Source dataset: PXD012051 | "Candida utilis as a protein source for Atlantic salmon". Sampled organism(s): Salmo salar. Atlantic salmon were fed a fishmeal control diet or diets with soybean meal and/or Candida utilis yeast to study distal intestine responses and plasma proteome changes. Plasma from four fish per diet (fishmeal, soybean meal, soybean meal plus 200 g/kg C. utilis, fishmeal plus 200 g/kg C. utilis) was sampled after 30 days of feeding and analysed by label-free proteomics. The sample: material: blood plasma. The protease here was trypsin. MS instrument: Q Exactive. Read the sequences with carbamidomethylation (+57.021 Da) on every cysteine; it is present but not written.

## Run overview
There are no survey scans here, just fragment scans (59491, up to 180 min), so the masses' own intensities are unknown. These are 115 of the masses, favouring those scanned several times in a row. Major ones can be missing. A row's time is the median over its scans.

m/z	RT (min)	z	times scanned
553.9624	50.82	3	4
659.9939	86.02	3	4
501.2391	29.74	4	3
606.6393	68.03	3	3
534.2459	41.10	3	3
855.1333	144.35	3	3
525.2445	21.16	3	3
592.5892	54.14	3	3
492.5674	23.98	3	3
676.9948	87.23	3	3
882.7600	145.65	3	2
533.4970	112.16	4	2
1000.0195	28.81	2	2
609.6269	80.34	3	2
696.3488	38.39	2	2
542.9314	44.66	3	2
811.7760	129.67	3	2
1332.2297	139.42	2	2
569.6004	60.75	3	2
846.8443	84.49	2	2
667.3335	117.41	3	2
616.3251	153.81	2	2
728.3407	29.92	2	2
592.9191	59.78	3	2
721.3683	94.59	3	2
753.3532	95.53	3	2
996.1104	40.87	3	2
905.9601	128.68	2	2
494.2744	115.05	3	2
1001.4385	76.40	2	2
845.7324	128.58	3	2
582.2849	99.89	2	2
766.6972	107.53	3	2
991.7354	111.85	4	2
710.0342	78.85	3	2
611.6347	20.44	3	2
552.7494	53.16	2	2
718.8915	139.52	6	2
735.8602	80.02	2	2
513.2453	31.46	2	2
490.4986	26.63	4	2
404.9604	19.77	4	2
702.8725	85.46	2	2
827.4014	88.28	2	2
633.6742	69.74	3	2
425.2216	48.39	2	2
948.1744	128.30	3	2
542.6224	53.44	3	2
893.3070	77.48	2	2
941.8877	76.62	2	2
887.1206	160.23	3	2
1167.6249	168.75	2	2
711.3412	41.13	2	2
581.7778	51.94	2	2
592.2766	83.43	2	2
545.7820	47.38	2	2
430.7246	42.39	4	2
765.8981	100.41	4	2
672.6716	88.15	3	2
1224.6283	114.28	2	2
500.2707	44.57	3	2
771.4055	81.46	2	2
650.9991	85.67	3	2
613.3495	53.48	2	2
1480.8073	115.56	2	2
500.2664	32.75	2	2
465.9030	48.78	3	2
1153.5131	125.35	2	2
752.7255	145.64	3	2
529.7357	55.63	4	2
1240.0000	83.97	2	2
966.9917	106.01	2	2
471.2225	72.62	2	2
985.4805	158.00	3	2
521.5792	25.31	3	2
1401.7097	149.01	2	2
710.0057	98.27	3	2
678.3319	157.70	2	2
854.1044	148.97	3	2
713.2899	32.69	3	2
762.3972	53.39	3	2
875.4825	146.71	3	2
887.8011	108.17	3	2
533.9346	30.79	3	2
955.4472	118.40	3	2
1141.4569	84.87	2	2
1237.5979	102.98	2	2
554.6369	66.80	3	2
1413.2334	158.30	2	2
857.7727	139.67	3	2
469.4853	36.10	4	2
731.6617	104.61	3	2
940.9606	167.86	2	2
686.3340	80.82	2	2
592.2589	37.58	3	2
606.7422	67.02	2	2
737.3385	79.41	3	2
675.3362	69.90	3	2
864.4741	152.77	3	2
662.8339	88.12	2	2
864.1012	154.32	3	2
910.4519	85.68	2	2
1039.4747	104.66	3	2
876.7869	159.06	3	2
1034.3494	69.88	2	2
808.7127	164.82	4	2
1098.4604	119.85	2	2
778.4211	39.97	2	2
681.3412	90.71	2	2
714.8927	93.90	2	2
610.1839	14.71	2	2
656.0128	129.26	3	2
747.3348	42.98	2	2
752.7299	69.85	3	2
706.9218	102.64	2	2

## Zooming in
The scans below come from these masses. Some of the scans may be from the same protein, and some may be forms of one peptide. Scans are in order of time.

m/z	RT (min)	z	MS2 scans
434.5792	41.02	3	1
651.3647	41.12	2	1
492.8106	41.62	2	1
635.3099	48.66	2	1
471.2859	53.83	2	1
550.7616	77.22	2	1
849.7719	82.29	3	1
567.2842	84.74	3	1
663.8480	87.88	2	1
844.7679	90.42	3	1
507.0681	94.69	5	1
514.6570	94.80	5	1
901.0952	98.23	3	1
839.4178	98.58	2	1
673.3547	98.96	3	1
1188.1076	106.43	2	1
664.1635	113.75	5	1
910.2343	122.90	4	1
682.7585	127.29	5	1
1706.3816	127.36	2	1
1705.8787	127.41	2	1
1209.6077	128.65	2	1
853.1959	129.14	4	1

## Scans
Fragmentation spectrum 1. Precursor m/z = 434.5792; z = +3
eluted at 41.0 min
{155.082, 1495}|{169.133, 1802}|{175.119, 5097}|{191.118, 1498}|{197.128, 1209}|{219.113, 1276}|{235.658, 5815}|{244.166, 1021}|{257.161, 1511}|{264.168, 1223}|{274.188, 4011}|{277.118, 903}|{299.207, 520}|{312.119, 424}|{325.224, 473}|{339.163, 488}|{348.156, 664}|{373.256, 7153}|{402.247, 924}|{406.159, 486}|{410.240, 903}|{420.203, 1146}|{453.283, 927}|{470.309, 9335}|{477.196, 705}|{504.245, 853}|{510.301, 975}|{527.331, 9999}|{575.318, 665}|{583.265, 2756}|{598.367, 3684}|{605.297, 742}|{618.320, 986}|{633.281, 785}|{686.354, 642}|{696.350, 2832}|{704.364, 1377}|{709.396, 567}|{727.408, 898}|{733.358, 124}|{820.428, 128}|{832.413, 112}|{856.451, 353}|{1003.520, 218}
Assigned peaks:
ion	m/z
y1 +R	175.119
y2 +V	274.188
y3 +V	373.256
y4 +P	470.309
y4++	235.658
y5 +G	527.331
y5++	264.168
y6 +A	598.367
y7 +E	727.408
y8 +E	856.451
y9 +F	1003.520
b3 +VKA	299.207
b5 +FE	575.318
b6 +E	704.364
b8 +AG	832.413
y2-NH3	257.161
y4-NH3	453.283
y5-NH3	510.301
y7-H2O	709.396
b6-H2O	686.354
int. GP	155.082
int. PV-CO	169.133
int. AF-CO	191.118
int. PV	197.128
int. AF	219.113
int. FE	277.118
int. AFE	348.156
int. FEE	406.159
int. AFEE	477.196
Sequence: VKAFEEAGPVVR, confident, 99%

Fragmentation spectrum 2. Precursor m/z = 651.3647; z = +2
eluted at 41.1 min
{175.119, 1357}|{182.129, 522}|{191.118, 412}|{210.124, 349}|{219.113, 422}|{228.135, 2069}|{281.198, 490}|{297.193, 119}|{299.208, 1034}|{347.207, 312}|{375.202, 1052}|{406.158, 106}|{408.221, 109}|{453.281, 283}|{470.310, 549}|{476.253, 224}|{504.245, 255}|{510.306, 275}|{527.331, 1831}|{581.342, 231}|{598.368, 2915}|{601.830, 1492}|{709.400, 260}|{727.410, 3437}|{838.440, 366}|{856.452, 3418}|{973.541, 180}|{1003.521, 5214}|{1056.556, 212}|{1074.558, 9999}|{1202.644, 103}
Same neutral mass as scan 1, at another charge and at about the same time. Recurring here: that scan's b3, y1, y4, y5, y6, y7, y8 and y9.
Assigned peaks:
ion	m/z
y1 +R	175.119
y4 +PVV	470.310
y5 +G	527.331
y6 +A	598.368
y7 +E	727.410
y8 +E	856.452
y9 +F	1003.521
y10 +A	1074.558
y11 +K	1202.644
y11++	601.830
b3 +VKA	299.208
y4-NH3	453.281
y5-NH3	510.306
y6-NH3	581.342
y7-H2O	709.400
y8-H2O	838.440
y10-H2O	1056.556
b3-H2O	281.198
int. AF-CO	191.118
int. AF	219.113
int. KAF	347.207
int. FEE	406.158
int. KAFE	476.253
Sequence: VKAFEEAGPVVR, confident, 99%

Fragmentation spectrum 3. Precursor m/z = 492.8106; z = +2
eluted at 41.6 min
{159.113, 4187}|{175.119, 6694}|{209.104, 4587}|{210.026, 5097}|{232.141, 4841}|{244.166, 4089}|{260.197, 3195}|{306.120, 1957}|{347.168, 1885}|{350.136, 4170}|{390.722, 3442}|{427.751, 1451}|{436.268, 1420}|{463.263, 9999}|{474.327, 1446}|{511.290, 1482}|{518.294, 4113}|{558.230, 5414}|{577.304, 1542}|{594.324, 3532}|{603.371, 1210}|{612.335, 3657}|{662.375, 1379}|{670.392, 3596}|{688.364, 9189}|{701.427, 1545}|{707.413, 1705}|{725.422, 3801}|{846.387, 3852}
Assigned peaks:
ion	m/z
y2 +LK	260.197
y4 +TL	474.327
y5 +E	603.371
b4	511.290
b5 +T	612.335
b6 +L	725.422
b5-H2O	594.324
b6-H2O	707.413
Sequence: (+26.02)-LNKETLLK, likely, 80%; else something else, unlikely, 20%

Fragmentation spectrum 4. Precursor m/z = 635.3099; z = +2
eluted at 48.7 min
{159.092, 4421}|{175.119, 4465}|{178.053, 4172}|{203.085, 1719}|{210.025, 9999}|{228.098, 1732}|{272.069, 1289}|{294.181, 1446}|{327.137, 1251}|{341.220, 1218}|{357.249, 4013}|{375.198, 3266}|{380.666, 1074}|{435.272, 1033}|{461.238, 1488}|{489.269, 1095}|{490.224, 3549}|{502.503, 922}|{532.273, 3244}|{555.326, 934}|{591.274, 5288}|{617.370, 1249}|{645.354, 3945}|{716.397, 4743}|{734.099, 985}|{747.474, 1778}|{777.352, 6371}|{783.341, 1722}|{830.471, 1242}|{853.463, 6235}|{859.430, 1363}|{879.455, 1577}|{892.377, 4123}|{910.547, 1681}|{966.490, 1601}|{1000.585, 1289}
Assigned peaks:
ion	m/z
y4	461.238
y5 +A	532.273
y6 +L	645.354
y7 +A	716.397
y8 +Y	879.455
y9 +S	966.490
b2 +AM	203.085
y11-NH3++	591.274
Sequence: AMTSYALANAEK, confident, 99%

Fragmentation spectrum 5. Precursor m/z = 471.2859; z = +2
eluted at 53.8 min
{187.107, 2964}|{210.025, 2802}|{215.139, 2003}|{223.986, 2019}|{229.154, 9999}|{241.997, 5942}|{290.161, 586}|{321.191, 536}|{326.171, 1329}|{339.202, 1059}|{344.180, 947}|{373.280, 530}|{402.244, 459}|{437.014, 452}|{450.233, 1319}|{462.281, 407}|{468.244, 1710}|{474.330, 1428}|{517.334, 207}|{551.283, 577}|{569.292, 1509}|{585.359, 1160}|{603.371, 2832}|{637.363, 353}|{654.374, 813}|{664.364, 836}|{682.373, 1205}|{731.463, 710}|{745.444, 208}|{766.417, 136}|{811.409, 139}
Assigned peaks:
ion	m/z
y3 +LLK	373.280
y4 +T	474.330
y5 +E	603.371
y6 +K	731.463
b3 +LN(-17.03)K	339.202
b4 +E	468.244
b5 +T	569.292
b6 +L	682.373
y4-NH3++	229.154
y5-H2O	585.359
b3-H2O	321.191
b4-H2O	450.233
b5-H2O	551.283
b6-H2O	664.364
parent-H2O++	462.281
int. TL	215.139
int. ETL-H2O	326.171
int. ETL	344.180
Sequence: LN(-17.03)KETLLK, likely, 75%; else something else, unlikely, 25%

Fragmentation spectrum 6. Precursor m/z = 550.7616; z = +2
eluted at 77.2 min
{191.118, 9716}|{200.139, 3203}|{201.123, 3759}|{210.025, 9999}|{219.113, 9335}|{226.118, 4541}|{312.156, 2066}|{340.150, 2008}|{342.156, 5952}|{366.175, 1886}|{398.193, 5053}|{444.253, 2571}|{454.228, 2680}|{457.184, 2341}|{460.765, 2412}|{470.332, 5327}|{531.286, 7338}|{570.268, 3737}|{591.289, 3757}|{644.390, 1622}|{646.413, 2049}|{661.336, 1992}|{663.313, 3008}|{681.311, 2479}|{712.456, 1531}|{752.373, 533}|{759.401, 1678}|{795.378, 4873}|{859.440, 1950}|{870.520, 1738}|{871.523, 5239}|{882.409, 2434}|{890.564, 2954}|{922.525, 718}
Assigned peaks:
ion	m/z
y2 +HW	342.156
y3 +D	457.184
y4 +L	570.268
y6 +PQ	795.378
y6++	398.193
y7 +S	882.409
b2 +FA	219.113
a2	191.118
int. LDH	366.175
int. PQLD	454.228
int. PQLDH	591.289
Sequence: FASPQLDHW, confident, 99%

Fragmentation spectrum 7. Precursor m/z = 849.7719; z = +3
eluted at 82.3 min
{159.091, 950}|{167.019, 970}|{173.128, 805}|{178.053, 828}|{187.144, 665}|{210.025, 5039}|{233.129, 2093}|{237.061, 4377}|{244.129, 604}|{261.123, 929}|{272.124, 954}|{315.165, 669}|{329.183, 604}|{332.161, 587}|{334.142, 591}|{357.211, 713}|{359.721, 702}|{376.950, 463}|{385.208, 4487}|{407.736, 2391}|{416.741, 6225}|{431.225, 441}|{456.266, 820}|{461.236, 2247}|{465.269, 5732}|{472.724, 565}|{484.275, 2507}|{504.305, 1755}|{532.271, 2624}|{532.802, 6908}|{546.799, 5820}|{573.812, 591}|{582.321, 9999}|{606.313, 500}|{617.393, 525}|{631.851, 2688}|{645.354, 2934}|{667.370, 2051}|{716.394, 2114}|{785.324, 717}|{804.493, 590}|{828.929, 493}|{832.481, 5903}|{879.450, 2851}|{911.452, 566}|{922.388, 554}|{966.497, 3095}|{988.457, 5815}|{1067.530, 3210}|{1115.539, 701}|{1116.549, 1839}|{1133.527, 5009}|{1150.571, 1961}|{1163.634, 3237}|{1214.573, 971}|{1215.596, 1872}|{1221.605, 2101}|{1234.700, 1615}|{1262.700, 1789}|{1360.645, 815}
Relative to scan 4, this peptide measures about 1277.69 Da heavier. Shared peaks include that scan's y4, y5, y6, y7, y8 and y9.
Assigned peaks:
ion	m/z
y4	461.236
y5 +A	532.271
y6 +L	645.354
y7 +A	716.394
y8 +Y	879.450
y9 +S	966.497
y10 +T	1067.530
y11 +M(+15.99)	1214.573
b4	504.305
b5 +L	617.393
b6++ +T	359.721
b7 +N	832.481
b7++	416.741
b8++ +P	465.269
b9++ +Y	546.799
b10 +A	1163.634
b10++	582.321
b11 +V	1262.700
b11++	631.851
b12++ +A	667.370
y3-H2O	329.183
y8-H2O++	431.225
y11-CH4SO	1150.571
y12-CH4SO	1221.605
b7-H2O++	407.736
b8-H2O++	456.266
b10-NH3++	573.812
a11	1234.700
int. PY-CO	233.129
int. PY	261.123
int. PYA	332.161
Sequence: RLPHLTNPYAVAM(+15.99)TSYALANAEK, confident, 99%

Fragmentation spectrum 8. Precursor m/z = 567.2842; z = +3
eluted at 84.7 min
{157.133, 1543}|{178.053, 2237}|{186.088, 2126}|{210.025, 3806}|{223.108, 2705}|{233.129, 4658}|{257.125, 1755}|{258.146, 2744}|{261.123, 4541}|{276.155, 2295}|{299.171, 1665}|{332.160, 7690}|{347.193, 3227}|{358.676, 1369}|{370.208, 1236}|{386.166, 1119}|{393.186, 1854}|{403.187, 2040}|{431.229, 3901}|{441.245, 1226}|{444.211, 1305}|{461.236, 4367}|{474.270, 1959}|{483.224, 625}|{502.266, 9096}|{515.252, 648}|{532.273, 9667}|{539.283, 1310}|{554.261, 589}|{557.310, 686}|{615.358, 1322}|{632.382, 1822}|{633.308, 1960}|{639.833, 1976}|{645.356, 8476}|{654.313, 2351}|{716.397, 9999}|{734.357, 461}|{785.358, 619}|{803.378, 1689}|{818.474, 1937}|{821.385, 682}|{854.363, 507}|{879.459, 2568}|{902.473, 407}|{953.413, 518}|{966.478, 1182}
Against scan 4, this peptide measures about 430.23 Da heavier. Shared peaks include scan 4's y4, y5, y6, y7 and y8. Shifted by that mass: that scan's b2 to 633.308 (b6 here).
Assigned peaks:
ion	m/z
y2 +EK	276.155
y3 +A	347.193
y4 +N	461.236
y5 +A	532.273
y6 +L	645.356
y7 +A	716.397
y8 +Y	879.459
b2 +PY	261.123
b3 +A	332.160
b4 +V	431.229
b5 +A	502.266
b6 +M	633.308
b7 +T	734.357
b8 +S	821.385
y2-H2O	258.146
y4-NH3	444.211
b8-H2O	803.378
a2	233.129
a5	474.270
int. AN	186.088
int. ANA	257.125
int. LAN	299.171
int. ALAN	370.208
int. ANAE	386.166
Sequence: PYAVAMTSYALANAEK, confident, 99%

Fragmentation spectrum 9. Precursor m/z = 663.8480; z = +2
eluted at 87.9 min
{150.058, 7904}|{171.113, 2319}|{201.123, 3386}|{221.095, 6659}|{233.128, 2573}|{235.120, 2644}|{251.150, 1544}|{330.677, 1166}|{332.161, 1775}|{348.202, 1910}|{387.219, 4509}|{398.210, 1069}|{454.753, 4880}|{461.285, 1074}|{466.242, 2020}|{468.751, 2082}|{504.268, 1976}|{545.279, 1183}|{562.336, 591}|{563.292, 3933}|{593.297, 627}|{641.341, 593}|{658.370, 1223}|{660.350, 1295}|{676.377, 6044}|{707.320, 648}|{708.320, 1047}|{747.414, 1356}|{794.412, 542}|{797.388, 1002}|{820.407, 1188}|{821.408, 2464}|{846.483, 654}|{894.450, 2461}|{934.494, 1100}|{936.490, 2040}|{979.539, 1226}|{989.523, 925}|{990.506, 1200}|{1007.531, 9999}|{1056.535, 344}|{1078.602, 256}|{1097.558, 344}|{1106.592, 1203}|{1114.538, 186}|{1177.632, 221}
Assigned peaks:
ion	m/z
y1 +M	150.058
y2 +A	221.095
b3 +LPH	348.202
b4 +L	461.285
b5 +T	562.336
b6 +N	676.377
b7++ +P	387.219
b8 +Y	936.490
b8++	468.751
b9 +A	1007.531
b9++	504.268
b10 +V	1106.592
b11 +A	1177.632
b6-H2O	658.370
b9-H2O	989.523
b9-NH3	990.506
a9	979.539
a10	1078.602
int. AV	171.113
int. PH	235.120
int. HL	251.150
int. PYA	332.161
int. HLTN	466.242
int. PHLTN	563.292
int. PHLTNP	660.350
Sequence: LPHLTNPYAVAM, confident, 99%

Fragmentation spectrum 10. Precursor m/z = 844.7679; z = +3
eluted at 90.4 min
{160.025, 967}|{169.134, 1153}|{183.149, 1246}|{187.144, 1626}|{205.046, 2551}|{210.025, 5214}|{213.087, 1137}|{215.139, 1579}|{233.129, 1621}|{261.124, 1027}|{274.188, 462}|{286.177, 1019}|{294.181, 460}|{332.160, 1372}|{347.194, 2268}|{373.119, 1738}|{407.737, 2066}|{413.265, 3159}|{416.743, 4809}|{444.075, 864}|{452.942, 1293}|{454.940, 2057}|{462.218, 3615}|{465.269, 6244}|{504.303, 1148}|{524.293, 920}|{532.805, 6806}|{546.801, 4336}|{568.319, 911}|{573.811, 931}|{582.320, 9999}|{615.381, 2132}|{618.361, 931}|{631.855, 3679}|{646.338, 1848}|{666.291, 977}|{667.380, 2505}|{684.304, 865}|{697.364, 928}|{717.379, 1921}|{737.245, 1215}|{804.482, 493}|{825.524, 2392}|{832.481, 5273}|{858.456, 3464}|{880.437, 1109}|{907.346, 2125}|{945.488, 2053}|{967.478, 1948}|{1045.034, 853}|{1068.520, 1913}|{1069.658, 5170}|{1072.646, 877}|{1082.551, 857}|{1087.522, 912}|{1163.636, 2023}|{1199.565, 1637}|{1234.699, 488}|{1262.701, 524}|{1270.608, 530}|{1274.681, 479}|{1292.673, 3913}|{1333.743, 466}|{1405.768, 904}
Relative to scan 7, the neutral mass is about 15.01 Da lighter. Recurring here: that scan's b7++, b8++, b9++, b10, b10++, b11, b11++ and b12++. Moved by the same mass: that scan's y11 to 1199.565.
Assigned peaks:
ion	m/z
y3 +AEK	347.194
y4 +N(+0.98)	462.218
y6 +LA	646.338
y7 +A	717.379
y8 +Y	880.437
y9 +S	967.478
y10 +T	1068.520
y11 +M	1199.565
y12 +A	1270.608
b4	504.303
b7 +LTN	832.481
b7++	416.743
b8++ +P	465.269
b9++ +Y	546.801
b10 +A	1163.636
b10++	582.320
b11 +V	1262.701
b11++	631.855
b12 +A	1333.743
b12++	667.380
b7-H2O++	407.737
b10-NH3++	573.811
a7	804.482
a11	1234.699
int. LT-CO	187.144
int. LT	215.139
int. PY-CO	233.129
int. PY	261.124
int. PYA	332.160
Sequence: RLPHLTNPYAVAMTSYALAN(+0.98)AEK, confident, 98%

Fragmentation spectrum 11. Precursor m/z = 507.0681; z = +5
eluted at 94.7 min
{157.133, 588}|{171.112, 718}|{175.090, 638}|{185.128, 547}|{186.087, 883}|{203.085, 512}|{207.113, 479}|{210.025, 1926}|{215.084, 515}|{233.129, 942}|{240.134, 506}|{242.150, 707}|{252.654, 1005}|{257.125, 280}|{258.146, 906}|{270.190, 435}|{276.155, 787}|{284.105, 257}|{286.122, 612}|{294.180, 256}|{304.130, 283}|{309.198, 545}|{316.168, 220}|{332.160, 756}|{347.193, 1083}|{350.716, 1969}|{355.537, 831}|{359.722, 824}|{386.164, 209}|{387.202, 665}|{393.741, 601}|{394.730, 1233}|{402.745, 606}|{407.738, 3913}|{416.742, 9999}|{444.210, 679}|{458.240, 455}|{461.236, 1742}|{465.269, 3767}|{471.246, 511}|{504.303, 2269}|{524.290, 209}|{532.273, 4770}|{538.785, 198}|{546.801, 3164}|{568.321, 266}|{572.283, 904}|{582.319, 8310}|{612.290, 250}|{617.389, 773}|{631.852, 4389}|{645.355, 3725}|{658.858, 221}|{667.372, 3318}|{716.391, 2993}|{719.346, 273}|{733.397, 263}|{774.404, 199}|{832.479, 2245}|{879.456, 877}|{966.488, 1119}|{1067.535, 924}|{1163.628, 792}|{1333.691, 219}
Compared with scan 10, this peptide measures about 0.98 Da lighter. Shared peaks include that scan's b7++, b8++, b9++, b10, b10++, b11++, b12++ and y3. Moved by the same mass: scan 10's y4 to 461.236, y6 to 645.355, y7 to 716.391, y8 to 879.456, y9 to 966.488.
Assigned peaks:
ion	m/z
y2 +EK	276.155
y3 +A	347.193
y4 +N	461.236
y5 +A	532.273
y6 +L	645.355
y7 +A	716.391
y8 +Y	879.456
y9 +S	966.488
y10 +T	1067.535
b2 +RL	270.190
b4 +PH	504.303
b4++	252.654
b5 +L	617.389
b5++	309.198
b6++ +T	359.722
b7 +N	832.479
b7++	416.742
b8++ +P	465.269
b9++ +Y	546.801
b10 +A	1163.628
b10++	582.319
b11++ +V	631.852
b12++ +A	667.372
y2-H2O	258.146
y4-NH3	444.210
b6-H2O++	350.716
b7-H2O++	407.738
b12-NH3++	658.858
b14-H2O++	774.404
int. AL-CO	157.133
int. AV	171.112
int. AM-CO	175.090
int. AL	185.128
int. AN	186.087
int. AM	203.085
int. AVA	242.150
int. ANA	257.125
int. AMT-H2O	286.122
int. AMT	304.130
int. PYA	332.160
int. ANAE	386.164
Sequence: RLPHLTNPYAVAMTSYALANAEK, confident, 99%

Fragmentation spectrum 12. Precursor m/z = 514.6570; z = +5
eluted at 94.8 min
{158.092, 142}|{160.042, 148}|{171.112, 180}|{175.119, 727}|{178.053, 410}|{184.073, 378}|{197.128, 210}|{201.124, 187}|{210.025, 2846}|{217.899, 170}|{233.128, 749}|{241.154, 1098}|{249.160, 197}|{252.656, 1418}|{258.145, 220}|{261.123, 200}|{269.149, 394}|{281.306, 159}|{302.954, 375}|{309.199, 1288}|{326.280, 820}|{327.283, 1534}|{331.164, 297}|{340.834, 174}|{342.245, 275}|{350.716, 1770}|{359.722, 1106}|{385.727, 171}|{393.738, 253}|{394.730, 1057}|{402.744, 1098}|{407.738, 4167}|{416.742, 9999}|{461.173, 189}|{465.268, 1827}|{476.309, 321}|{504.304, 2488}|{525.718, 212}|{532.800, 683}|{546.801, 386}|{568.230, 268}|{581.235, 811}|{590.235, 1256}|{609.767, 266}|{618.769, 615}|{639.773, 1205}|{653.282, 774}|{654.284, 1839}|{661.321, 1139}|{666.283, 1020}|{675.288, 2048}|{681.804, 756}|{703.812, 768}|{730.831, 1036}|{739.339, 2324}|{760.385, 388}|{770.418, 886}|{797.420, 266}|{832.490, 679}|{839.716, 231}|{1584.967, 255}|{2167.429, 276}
Assigned peaks:
ion	m/z
y11++	618.769
y12++ +A	654.284
y13++ +V	703.812
y14++ +A	739.339
b4	504.304
b4++	252.656
b5++ +L	309.199
b6++ +T	359.722
b7 +N	832.490
b7++	416.742
b8++ +P	465.268
b9++ +Y	546.801
y6-NH3	666.283
y11-H2O++	609.767
y14-NH3++	730.831
b3-H2O++	175.119
b6-H2O++	350.716
b7-H2O++	407.738
a4	476.309
int. AV	171.112
int. PY-CO	233.128
int. PY	261.123
Sequence: RLPHLTNPYAVAMTSYALANAEK + a calcium ion in place of two protons (+37.947 Da) (site open), possible, 40%; else something else, possible, 60%

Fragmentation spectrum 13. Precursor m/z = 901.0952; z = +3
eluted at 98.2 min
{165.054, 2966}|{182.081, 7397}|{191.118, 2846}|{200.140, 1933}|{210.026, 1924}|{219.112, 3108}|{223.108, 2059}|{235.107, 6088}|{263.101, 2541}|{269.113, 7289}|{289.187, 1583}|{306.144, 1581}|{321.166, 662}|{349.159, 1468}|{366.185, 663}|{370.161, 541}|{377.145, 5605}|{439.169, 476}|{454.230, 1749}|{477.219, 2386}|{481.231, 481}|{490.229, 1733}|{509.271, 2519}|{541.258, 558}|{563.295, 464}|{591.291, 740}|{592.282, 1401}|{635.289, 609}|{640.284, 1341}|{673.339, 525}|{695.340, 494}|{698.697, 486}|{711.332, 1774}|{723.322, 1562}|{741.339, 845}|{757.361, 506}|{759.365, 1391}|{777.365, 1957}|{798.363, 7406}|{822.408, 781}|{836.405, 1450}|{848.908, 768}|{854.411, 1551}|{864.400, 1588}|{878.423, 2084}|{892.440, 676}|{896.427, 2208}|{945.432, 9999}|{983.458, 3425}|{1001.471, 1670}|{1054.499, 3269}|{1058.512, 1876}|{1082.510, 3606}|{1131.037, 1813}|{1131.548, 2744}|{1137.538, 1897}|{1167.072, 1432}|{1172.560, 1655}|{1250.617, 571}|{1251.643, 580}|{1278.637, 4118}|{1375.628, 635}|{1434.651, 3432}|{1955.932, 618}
Assigned peaks:
ion	m/z
y1 +Y	182.081
y2 +S	269.113
y3 +T	370.161
y11++	635.289
b2 +FA	219.112
b3 +S	306.144
b7	759.365
b8 +H	896.427
b9 +W	1082.510
b11 +PV	1278.637
b20++	1131.037
b8-H2O	878.423
b18-NH3++	1001.471
a2	191.118
int. PGGH	349.159
int. DHW	439.169
int. PQLD	454.230
int. PGGHQ	477.219
int. PQLDH	591.291
int. PGGHQY	640.284
int. PQLDHW	777.365
b20++ isotope	1131.548
Sequence: FASPQLDHWPVPGGHQYTLEATSY, probable, 90%

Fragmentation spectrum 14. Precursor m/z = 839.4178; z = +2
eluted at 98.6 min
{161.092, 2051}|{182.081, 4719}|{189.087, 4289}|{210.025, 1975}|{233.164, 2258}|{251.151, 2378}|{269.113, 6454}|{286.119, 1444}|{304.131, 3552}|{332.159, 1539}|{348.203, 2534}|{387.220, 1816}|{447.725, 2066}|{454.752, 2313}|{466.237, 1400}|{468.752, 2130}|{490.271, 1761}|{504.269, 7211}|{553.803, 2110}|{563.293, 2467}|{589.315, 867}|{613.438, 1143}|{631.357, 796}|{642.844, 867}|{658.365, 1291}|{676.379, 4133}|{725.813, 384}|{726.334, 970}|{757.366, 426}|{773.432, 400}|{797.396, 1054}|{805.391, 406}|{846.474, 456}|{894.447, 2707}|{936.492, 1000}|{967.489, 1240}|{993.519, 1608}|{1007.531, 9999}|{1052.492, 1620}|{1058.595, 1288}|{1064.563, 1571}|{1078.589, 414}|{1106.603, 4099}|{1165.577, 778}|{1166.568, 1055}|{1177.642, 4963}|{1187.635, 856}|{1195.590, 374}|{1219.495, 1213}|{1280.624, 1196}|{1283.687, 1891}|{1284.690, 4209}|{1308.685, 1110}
Against scan 9, the neutral mass is about 351.14 Da heavier. Shared peaks include that scan's b6, b7++, b8, b8++, b9, b9++, b10 and b11.
Assigned peaks:
ion	m/z
y1 +Y	182.081
y2 +S	269.113
b3 +LPH	348.203
b6 +LTN	676.379
b7 +P	773.432
b7++	387.220
b8 +Y	936.492
b8++	468.752
b9 +A	1007.531
b9++	504.269
b10 +V	1106.603
b10++	553.803
b11 +A	1177.642
b11++	589.315
b12 +M	1308.685
b6-H2O	658.365
int. TS-CO	161.092
int. TS	189.087
int. HL	251.151
int. AMT	304.131
int. PYA	332.159
int. HLTN	466.237
int. PHLTN	563.293
Sequence: LPHLTNPYAVAMTSY, confident, 99%

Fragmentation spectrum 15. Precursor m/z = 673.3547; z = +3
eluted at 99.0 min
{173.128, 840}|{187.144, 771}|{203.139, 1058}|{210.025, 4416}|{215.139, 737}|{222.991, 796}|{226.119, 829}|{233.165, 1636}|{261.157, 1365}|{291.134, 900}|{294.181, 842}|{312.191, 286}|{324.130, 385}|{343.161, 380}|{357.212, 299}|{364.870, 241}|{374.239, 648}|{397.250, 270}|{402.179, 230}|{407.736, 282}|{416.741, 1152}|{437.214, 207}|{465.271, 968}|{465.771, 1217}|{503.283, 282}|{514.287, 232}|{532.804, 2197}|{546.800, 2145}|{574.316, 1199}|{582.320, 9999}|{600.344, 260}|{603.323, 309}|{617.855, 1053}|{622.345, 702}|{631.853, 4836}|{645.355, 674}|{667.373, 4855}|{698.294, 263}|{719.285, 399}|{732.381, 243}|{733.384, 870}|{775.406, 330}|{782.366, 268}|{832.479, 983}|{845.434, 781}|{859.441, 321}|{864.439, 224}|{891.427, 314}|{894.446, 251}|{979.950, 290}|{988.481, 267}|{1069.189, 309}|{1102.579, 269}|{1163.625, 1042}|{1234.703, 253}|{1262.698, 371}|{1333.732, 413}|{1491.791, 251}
Compared with scan 11, this peptide measures about 513.26 Da lighter. The peaks in common include that scan's b7, b7++, b8++, b9++, b10, b10++, b11++ and b12++.
Assigned peaks:
ion	m/z
y2 +AL	203.139
b7	832.479
b7++	416.741
b8++ +P	465.271
b9++ +Y	546.800
b10 +A	1163.625
b10++	582.320
b11 +V	1262.698
b11++	631.853
b12 +A	1333.732
b12++	667.373
b7-H2O++	407.736
a11	1234.703
int. LT-CO	187.144
int. LT	215.139
Sequence: RLPHLTNPYAVAMTSYAL, probable, 90%

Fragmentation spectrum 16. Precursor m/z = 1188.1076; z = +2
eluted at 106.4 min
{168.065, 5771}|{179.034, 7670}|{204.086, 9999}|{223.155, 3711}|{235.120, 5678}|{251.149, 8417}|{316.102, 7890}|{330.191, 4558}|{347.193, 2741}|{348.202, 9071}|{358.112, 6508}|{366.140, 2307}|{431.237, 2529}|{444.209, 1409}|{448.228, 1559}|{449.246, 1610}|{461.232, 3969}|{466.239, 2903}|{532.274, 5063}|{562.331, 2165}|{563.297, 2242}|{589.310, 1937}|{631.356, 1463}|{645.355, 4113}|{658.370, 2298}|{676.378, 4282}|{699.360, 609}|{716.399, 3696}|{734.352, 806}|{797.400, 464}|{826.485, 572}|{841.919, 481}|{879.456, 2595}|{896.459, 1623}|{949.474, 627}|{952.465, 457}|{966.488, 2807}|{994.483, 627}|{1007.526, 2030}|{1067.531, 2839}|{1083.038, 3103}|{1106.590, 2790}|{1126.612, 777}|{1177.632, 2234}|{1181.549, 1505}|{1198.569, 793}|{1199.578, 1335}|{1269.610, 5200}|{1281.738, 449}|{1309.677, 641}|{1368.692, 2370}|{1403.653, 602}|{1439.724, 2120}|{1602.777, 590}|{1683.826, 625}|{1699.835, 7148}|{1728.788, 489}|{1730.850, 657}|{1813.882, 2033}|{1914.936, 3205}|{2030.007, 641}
Compared with scan 11, the neutral mass is about 156.10 Da lighter. Shared peaks include that scan's y3, y4, y5, y6, y7, y8, y9 and y10. Moved by the same mass, divided by the ion's charge: that scan's b4 to 348.202 (b3 here), b7 to 676.378 (b6 here), b10 to 1007.526 (b9 here), b12++ to 589.310 (b11++ here).
Assigned peaks:
ion	m/z
y3 +AEK	347.193
y4 +N	461.232
y5 +A	532.274
y6 +L	645.355
y7 +A	716.399
y8 +Y	879.456
y9 +S	966.488
y10 +T	1067.531
y11 +M	1198.569
y12 +A	1269.610
y13 +V	1368.692
y14 +A	1439.724
y15 +Y	1602.777
y16 +P	1699.835
y17 +N	1813.882
y18 +T	1914.936
y20++ +HL	1083.038
b3 +LPH	348.202
b5 +LT	562.331
b6 +N	676.378
b9 +PYA	1007.526
b10 +V	1106.590
b11 +A	1177.632
b11++	589.310
b16	1730.850
y4-NH3	444.209
y7-NH3	699.360
y9-NH3	949.474
y11-NH3	1181.549
y16-NH3++	841.919
b3-H2O	330.191
b6-H2O	658.370
int. HL-CO	223.155
int. PH	235.120
int. HL	251.149
int. HLTN	466.239
int. PHLTN	563.297
Sequence: LPHLTNPYAVAMTSYALANAEK, confident, 99%

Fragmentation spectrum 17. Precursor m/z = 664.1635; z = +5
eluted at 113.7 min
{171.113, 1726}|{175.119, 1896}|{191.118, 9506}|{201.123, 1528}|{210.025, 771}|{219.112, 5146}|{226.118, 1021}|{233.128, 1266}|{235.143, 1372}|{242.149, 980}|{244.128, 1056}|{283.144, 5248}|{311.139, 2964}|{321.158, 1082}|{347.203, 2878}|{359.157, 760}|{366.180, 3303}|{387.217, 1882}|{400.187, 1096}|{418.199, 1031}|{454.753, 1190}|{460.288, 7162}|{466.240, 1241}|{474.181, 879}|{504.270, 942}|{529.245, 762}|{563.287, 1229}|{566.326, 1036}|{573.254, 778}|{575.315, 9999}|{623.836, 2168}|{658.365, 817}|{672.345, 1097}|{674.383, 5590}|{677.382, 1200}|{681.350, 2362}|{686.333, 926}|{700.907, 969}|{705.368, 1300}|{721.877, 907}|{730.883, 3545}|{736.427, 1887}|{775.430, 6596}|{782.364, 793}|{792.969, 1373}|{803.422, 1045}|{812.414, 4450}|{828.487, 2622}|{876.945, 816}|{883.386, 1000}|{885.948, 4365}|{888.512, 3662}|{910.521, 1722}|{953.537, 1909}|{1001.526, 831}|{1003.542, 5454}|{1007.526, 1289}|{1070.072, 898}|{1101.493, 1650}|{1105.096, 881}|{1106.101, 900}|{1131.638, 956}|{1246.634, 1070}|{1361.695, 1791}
Assigned peaks:
ion	m/z
y12++	700.907
y13++ +A	736.427
y14++ +L	792.969
y15++ +A	828.487
y17++ +SY	953.537
y20++ +AMT	1105.096
b7++	387.217
b9 +YA	1007.526
b9++	504.270
b13++	705.368
b6-H2O	658.365
Sequence: LPHLTNPYAVAMTSYALANAEKLNKETLLK selected as M+2, probable, 90%

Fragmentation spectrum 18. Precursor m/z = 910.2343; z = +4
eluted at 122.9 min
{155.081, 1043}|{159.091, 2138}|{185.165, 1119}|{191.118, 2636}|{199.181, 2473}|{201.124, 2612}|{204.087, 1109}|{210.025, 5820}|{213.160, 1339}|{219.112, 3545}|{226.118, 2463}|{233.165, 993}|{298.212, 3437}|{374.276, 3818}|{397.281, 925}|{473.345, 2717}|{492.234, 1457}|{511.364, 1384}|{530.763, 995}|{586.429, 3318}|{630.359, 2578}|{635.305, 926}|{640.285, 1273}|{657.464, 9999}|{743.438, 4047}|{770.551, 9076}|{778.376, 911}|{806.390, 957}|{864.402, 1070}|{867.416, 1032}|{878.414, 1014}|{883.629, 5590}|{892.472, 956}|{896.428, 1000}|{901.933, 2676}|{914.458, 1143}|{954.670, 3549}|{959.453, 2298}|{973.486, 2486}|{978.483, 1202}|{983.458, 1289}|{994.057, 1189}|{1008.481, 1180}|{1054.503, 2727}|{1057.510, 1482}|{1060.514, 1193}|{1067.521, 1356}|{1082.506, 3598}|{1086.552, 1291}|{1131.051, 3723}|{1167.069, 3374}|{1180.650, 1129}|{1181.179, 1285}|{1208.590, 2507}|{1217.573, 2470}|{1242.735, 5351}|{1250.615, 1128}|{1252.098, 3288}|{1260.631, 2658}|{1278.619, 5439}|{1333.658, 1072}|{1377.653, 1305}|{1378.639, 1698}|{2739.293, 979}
Assigned peaks:
ion	m/z
y3 +KVK	374.276
y4 +V	473.345
y5 +L	586.429
y6 +A	657.464
y7 +L	770.551
y8 +L	883.629
y9 +A	954.670
b2 +FA	219.112
b8	896.428
b9 +W	1082.506
b11 +PV	1278.619
b17++	959.453
b20++ +TLE	1131.051
b25++	1377.653
b8-H2O	878.414
b11-H2O	1260.631
b19-H2O++	1057.510
b23-NH3++	1252.098
a2	191.118
int. PG	155.081
int. LV-CO	185.165
int. LV	213.160
int. PQ	226.118
int. ALL	298.212
int. LALV	397.281
int. PGGHQY	640.285
immonium W	159.091
Sequence: FASPQLDHWPVPGGHQYTLEATSYALLALVKVK selected as M+1, likely, 80%; else something else, unlikely, 20%

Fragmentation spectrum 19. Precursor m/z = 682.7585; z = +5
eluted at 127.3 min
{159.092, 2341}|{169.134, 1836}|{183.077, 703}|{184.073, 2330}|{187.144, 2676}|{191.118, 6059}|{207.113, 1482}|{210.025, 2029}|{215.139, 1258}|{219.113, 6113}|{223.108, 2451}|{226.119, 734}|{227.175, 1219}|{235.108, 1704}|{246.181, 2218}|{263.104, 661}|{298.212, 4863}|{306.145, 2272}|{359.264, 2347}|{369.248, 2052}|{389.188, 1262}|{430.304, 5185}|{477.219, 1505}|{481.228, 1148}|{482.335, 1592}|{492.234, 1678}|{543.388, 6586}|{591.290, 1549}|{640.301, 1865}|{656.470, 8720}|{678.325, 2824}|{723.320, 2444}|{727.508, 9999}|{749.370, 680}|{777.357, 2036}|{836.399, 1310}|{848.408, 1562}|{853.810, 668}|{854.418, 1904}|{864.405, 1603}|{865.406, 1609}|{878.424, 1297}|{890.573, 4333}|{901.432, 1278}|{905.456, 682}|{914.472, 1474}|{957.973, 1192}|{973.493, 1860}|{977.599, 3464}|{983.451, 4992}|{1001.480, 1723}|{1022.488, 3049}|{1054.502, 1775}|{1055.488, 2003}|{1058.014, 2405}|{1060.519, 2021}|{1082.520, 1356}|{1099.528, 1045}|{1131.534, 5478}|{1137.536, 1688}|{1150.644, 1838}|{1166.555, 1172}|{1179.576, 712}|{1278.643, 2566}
Against scan 13, this peptide measures about 708.49 Da heavier. Shared peaks include that scan's b2, b3, b9 and b11. Shifted by that mass: scan 13's y1 to 890.573 (y8 here), y2 to 977.599 (y9 here).
Assigned peaks:
ion	m/z
y2 +VK	246.181
y3 +L	359.264
y4 +A	430.304
y5 +L	543.388
y6 +L	656.470
y7 +A	727.508
y8 +Y	890.573
y9 +S	977.599
b2 +FA	219.113
b3 +S	306.145
b9	1082.520
b11 +PV	1278.643
b21++	1166.555
b8-H2O	878.424
b18-NH3++	1001.480
b19-NH3++	1058.014
a2	191.118
int. TL-CO	187.144
int. YA-CO	207.113
int. TL	215.139
int. PQ	226.119
int. LL	227.175
int. YA	235.108
int. ALL	298.212
int. ALLA	369.248
int. PGGHQ	477.219
int. PQLDH	591.290
immonium W	159.092
Sequence: FASPQLDHWPVPGGHQYTLEATSYALLALVK, probable, 90%

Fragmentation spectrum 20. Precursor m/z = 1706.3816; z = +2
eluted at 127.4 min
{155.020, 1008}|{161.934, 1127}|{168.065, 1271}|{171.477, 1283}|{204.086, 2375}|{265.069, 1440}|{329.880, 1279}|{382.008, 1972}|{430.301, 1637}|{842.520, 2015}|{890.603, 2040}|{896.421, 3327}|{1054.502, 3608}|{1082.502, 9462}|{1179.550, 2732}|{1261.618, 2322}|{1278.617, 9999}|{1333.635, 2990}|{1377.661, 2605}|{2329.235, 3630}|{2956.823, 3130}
Assigned peaks:
ion	m/z
y4	430.301
y22	2329.235
b8	896.421
b9 +W	1082.502
b10 +P	1179.550
b11 +V	1278.617
a9	1054.502
Sequence: FASPQLDHWPVPGGHQ(+0.98)YTLEATSYALLALVK selected as M+1, possible, 50%; else FASPQLDHWPVPGGHQYTLEATSYALLALVK selected as M+2, unlikely, 10%; else something else, possible, 40%

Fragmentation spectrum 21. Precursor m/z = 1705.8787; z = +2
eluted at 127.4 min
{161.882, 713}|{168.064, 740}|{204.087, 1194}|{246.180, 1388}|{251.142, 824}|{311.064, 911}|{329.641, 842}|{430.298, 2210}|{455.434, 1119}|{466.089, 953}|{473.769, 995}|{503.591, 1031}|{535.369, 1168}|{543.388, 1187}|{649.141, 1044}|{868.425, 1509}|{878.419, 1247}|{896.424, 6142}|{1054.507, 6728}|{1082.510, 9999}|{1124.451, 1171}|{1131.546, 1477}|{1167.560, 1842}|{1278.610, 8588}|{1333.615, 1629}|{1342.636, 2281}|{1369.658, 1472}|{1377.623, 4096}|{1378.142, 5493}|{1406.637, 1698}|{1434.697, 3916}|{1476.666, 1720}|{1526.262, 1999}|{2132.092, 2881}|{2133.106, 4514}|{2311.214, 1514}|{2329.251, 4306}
Against scan 19, the neutral mass is about 0.99 Da heavier. Shared peaks include that scan's b9, y2, y4 and y5.
Assigned peaks:
ion	m/z
y2 +VK	246.180
y4 +AL	430.298
y5 +L	543.388
y20	2133.106
y22 +PV	2329.251
b8	896.424
b9 +W	1082.510
b11 +PV	1278.610
b16++	878.419
b20++	1131.546
b24++	1342.636
b25++ +A	1378.142
b26++ +L	1434.697
y22-H2O	2311.214
b24-H2O++	1333.615
a9	1054.507
Sequence: FASPQLDHWPVPGGHQ(+0.98)YTLEATSYALLALVK, likely, 75%; else something else, unlikely, 25%

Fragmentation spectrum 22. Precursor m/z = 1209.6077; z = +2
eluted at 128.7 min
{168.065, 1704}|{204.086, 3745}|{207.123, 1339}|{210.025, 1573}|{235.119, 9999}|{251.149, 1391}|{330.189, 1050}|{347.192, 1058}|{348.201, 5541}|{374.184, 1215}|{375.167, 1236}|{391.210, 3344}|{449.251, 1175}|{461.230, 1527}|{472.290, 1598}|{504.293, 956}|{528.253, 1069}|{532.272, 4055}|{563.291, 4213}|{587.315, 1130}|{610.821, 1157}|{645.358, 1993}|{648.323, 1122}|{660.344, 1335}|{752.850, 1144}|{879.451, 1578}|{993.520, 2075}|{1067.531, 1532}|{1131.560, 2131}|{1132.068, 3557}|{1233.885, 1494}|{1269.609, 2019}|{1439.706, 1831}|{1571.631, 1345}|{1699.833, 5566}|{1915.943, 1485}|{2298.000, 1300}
Relative to scan 16, this peptide measures about 43.00 Da heavier. The peaks in common include scan 16's y4, y5, y6, y8, y10, y12, y14 and y16. Moved by the same mass, divided by the ion's charge: scan 16's b3 to 391.210, b11++ to 610.821.
Assigned peaks:
ion	m/z
y3 +AEK	347.192
y4 +N	461.230
y5 +A	532.272
y6 +L	645.358
y8 +YA	879.451
y10 +TS	1067.531
y12 +AM	1269.609
y14 +AV	1439.706
y16 +PY	1699.833
y21++	1131.560
b3 +(+43.01)-LPH	391.210
b4 +L	504.293
b11++	610.821
int. PHL	348.201
int. NPY	375.167
int. PHLT	449.251
int. PHLTN	563.291
int. PHLTNP	660.344
y21++ isotope	1132.068
Sequence: (+43.01)-LPHLTNPYAVAMTSYALANAEK, possible, 55%; else something else, possible, 45%

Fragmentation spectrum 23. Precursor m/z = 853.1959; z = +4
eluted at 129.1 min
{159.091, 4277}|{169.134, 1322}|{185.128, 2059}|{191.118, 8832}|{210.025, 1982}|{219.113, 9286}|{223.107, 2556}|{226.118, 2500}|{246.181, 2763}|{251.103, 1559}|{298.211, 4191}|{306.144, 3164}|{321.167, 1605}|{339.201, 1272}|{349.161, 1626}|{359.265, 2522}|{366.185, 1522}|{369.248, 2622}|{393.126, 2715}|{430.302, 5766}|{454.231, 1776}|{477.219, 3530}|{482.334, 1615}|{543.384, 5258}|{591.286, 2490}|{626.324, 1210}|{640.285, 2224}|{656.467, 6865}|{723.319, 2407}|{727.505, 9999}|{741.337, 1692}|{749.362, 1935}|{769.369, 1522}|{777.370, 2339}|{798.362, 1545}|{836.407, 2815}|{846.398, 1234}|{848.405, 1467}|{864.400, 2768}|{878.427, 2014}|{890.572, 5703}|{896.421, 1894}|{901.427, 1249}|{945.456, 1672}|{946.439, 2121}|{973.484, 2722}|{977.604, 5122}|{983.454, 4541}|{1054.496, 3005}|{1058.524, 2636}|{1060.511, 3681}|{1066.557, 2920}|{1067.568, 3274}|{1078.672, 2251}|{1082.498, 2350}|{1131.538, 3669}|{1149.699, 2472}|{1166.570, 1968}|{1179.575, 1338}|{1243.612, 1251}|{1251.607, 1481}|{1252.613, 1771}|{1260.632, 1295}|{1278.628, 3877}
Same neutral mass as scan 19, in a different charge state, but 2 min later. Shared peaks include that scan's y2, y3, y4, y5, y6, y7, y8 and y9.
Assigned peaks:
ion	m/z
y2 +VK	246.181
y3 +L	359.265
y4 +A	430.302
y5 +L	543.384
y6 +L	656.467
y7 +A	727.505
y8 +Y	890.572
y9 +S	977.604
y11 +AT	1149.699
y20++	1066.557
b2 +FA	219.113
b3 +S	306.144
b8	896.421
b9 +W	1082.498
b10 +P	1179.575
b11 +V	1278.628
b21++	1166.570
b6-H2O	626.324
b8-H2O	878.427
b11-H2O	1260.632
b23-H2O++	1251.607
a2	191.118
int. AL	185.128
int. SY-CO	223.107
int. PQ	226.118
int. SY	251.103
int. ALL	298.211
int. PQL	339.201
int. PGGH	349.161
int. ALLA	369.248
int. PQLD	454.231
int. PGGHQ	477.219
int. PQLDH	591.286
int. PGGHQY	640.285
int. PQLDHW	777.370
immonium W	159.091
Sequence: FASPQLDHWPVPGGHQYTLEATSYALLALVK, confident, 99%

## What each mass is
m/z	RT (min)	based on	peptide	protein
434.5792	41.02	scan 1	VKAFEEAGPVVR	Complement C3 (A0A1S3QRL5)
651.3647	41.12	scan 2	VKAFEEAGPVVR	Complement C3 (A0A1S3QRL5)
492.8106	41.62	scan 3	(+26.02)-LNKETLLK (uncertain)	Complement C3 (A0A1S3QRL5), if the peptide is right
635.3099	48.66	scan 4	AMTSYALANAEK	Complement C3 (A0A1S3QRL5)
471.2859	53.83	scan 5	LN(-17.03)KETLLK (uncertain)	Complement C3 (A0A1S3QRL5), if the peptide is right
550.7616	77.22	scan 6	FASPQLDHW	Complement C3 (A0A1S3QRL5)
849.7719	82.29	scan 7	RLPHLTNPYAVAM(+15.99)TSYALANAEK	Complement C3 (A0A1S3QRL5)
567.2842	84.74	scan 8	PYAVAMTSYALANAEK	Complement C3 (A0A1S3QRL5)
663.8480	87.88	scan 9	LPHLTNPYAVAM	Complement C3 (A0A1S3QRL5)
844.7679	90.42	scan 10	RLPHLTNPYAVAMTSYALAN(+0.98)AEK	Complement C3 (A0A1S3QRL5)
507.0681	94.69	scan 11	RLPHLTNPYAVAMTSYALANAEK	Complement C3 (A0A1S3QRL5)
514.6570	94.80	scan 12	RLPHLTNPYAVAMTSYALANAEK with a calcium ion in place of two protons (+37.947 Da); the site is not settled (only a guess)	Complement C3 (A0A1S3QRL5), if the peptide is right
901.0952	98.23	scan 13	FASPQLDHWPVPGGHQYTLEATSY	Complement C3 (A0A1S3QRL5)
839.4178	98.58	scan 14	LPHLTNPYAVAMTSY	Complement C3 (A0A1S3QRL5)
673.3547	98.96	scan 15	RLPHLTNPYAVAMTSYAL	Complement C3 (A0A1S3QRL5)
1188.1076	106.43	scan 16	LPHLTNPYAVAMTSYALANAEK	Complement C3 (A0A1S3QRL5)
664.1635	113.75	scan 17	LPHLTNPYAVAMTSYALANAEKLNKETLLK selected as M+2	Complement C3 (A0A1S3QRL5)
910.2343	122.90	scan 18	FASPQLDHWPVPGGHQYTLEATSYALLALVKVK selected as M+1 (uncertain)	Complement C3 (A0A1S3QRL5), if the peptide is right
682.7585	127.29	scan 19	FASPQLDHWPVPGGHQYTLEATSYALLALVK	Complement C3 (A0A1S3QRL5)
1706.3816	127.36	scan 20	FASPQLDHWPVPGGHQ(+0.98)YTLEATSYALLALVK selected as M+1 (uncertain)	Complement C3 (A0A1S3QRL5), if the peptide is right
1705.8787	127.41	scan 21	FASPQLDHWPVPGGHQ(+0.98)YTLEATSYALLALVK (uncertain)	Complement C3 (A0A1S3QRL5), if the peptide is right
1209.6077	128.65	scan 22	(+43.01)-LPHLTNPYAVAMTSYALANAEK (uncertain)	Complement C3 (A0A1S3QRL5), if the peptide is right
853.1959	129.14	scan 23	FASPQLDHWPVPGGHQYTLEATSYALLALVK	Complement C3 (A0A1S3QRL5)

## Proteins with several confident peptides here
- Scans 1, 2, 4, 6, 7, 8, 9, 10, 11, 13, 14, 15, 16, 17, 19 and 23: 12 peptides of Complement C3 (LOC106595495, A0A1S3QRL5). These scans cover residues 1180-1253 of its 1664 residues. Scans 3, 5, 12, 18, 20, 21 and 22 may belong here too.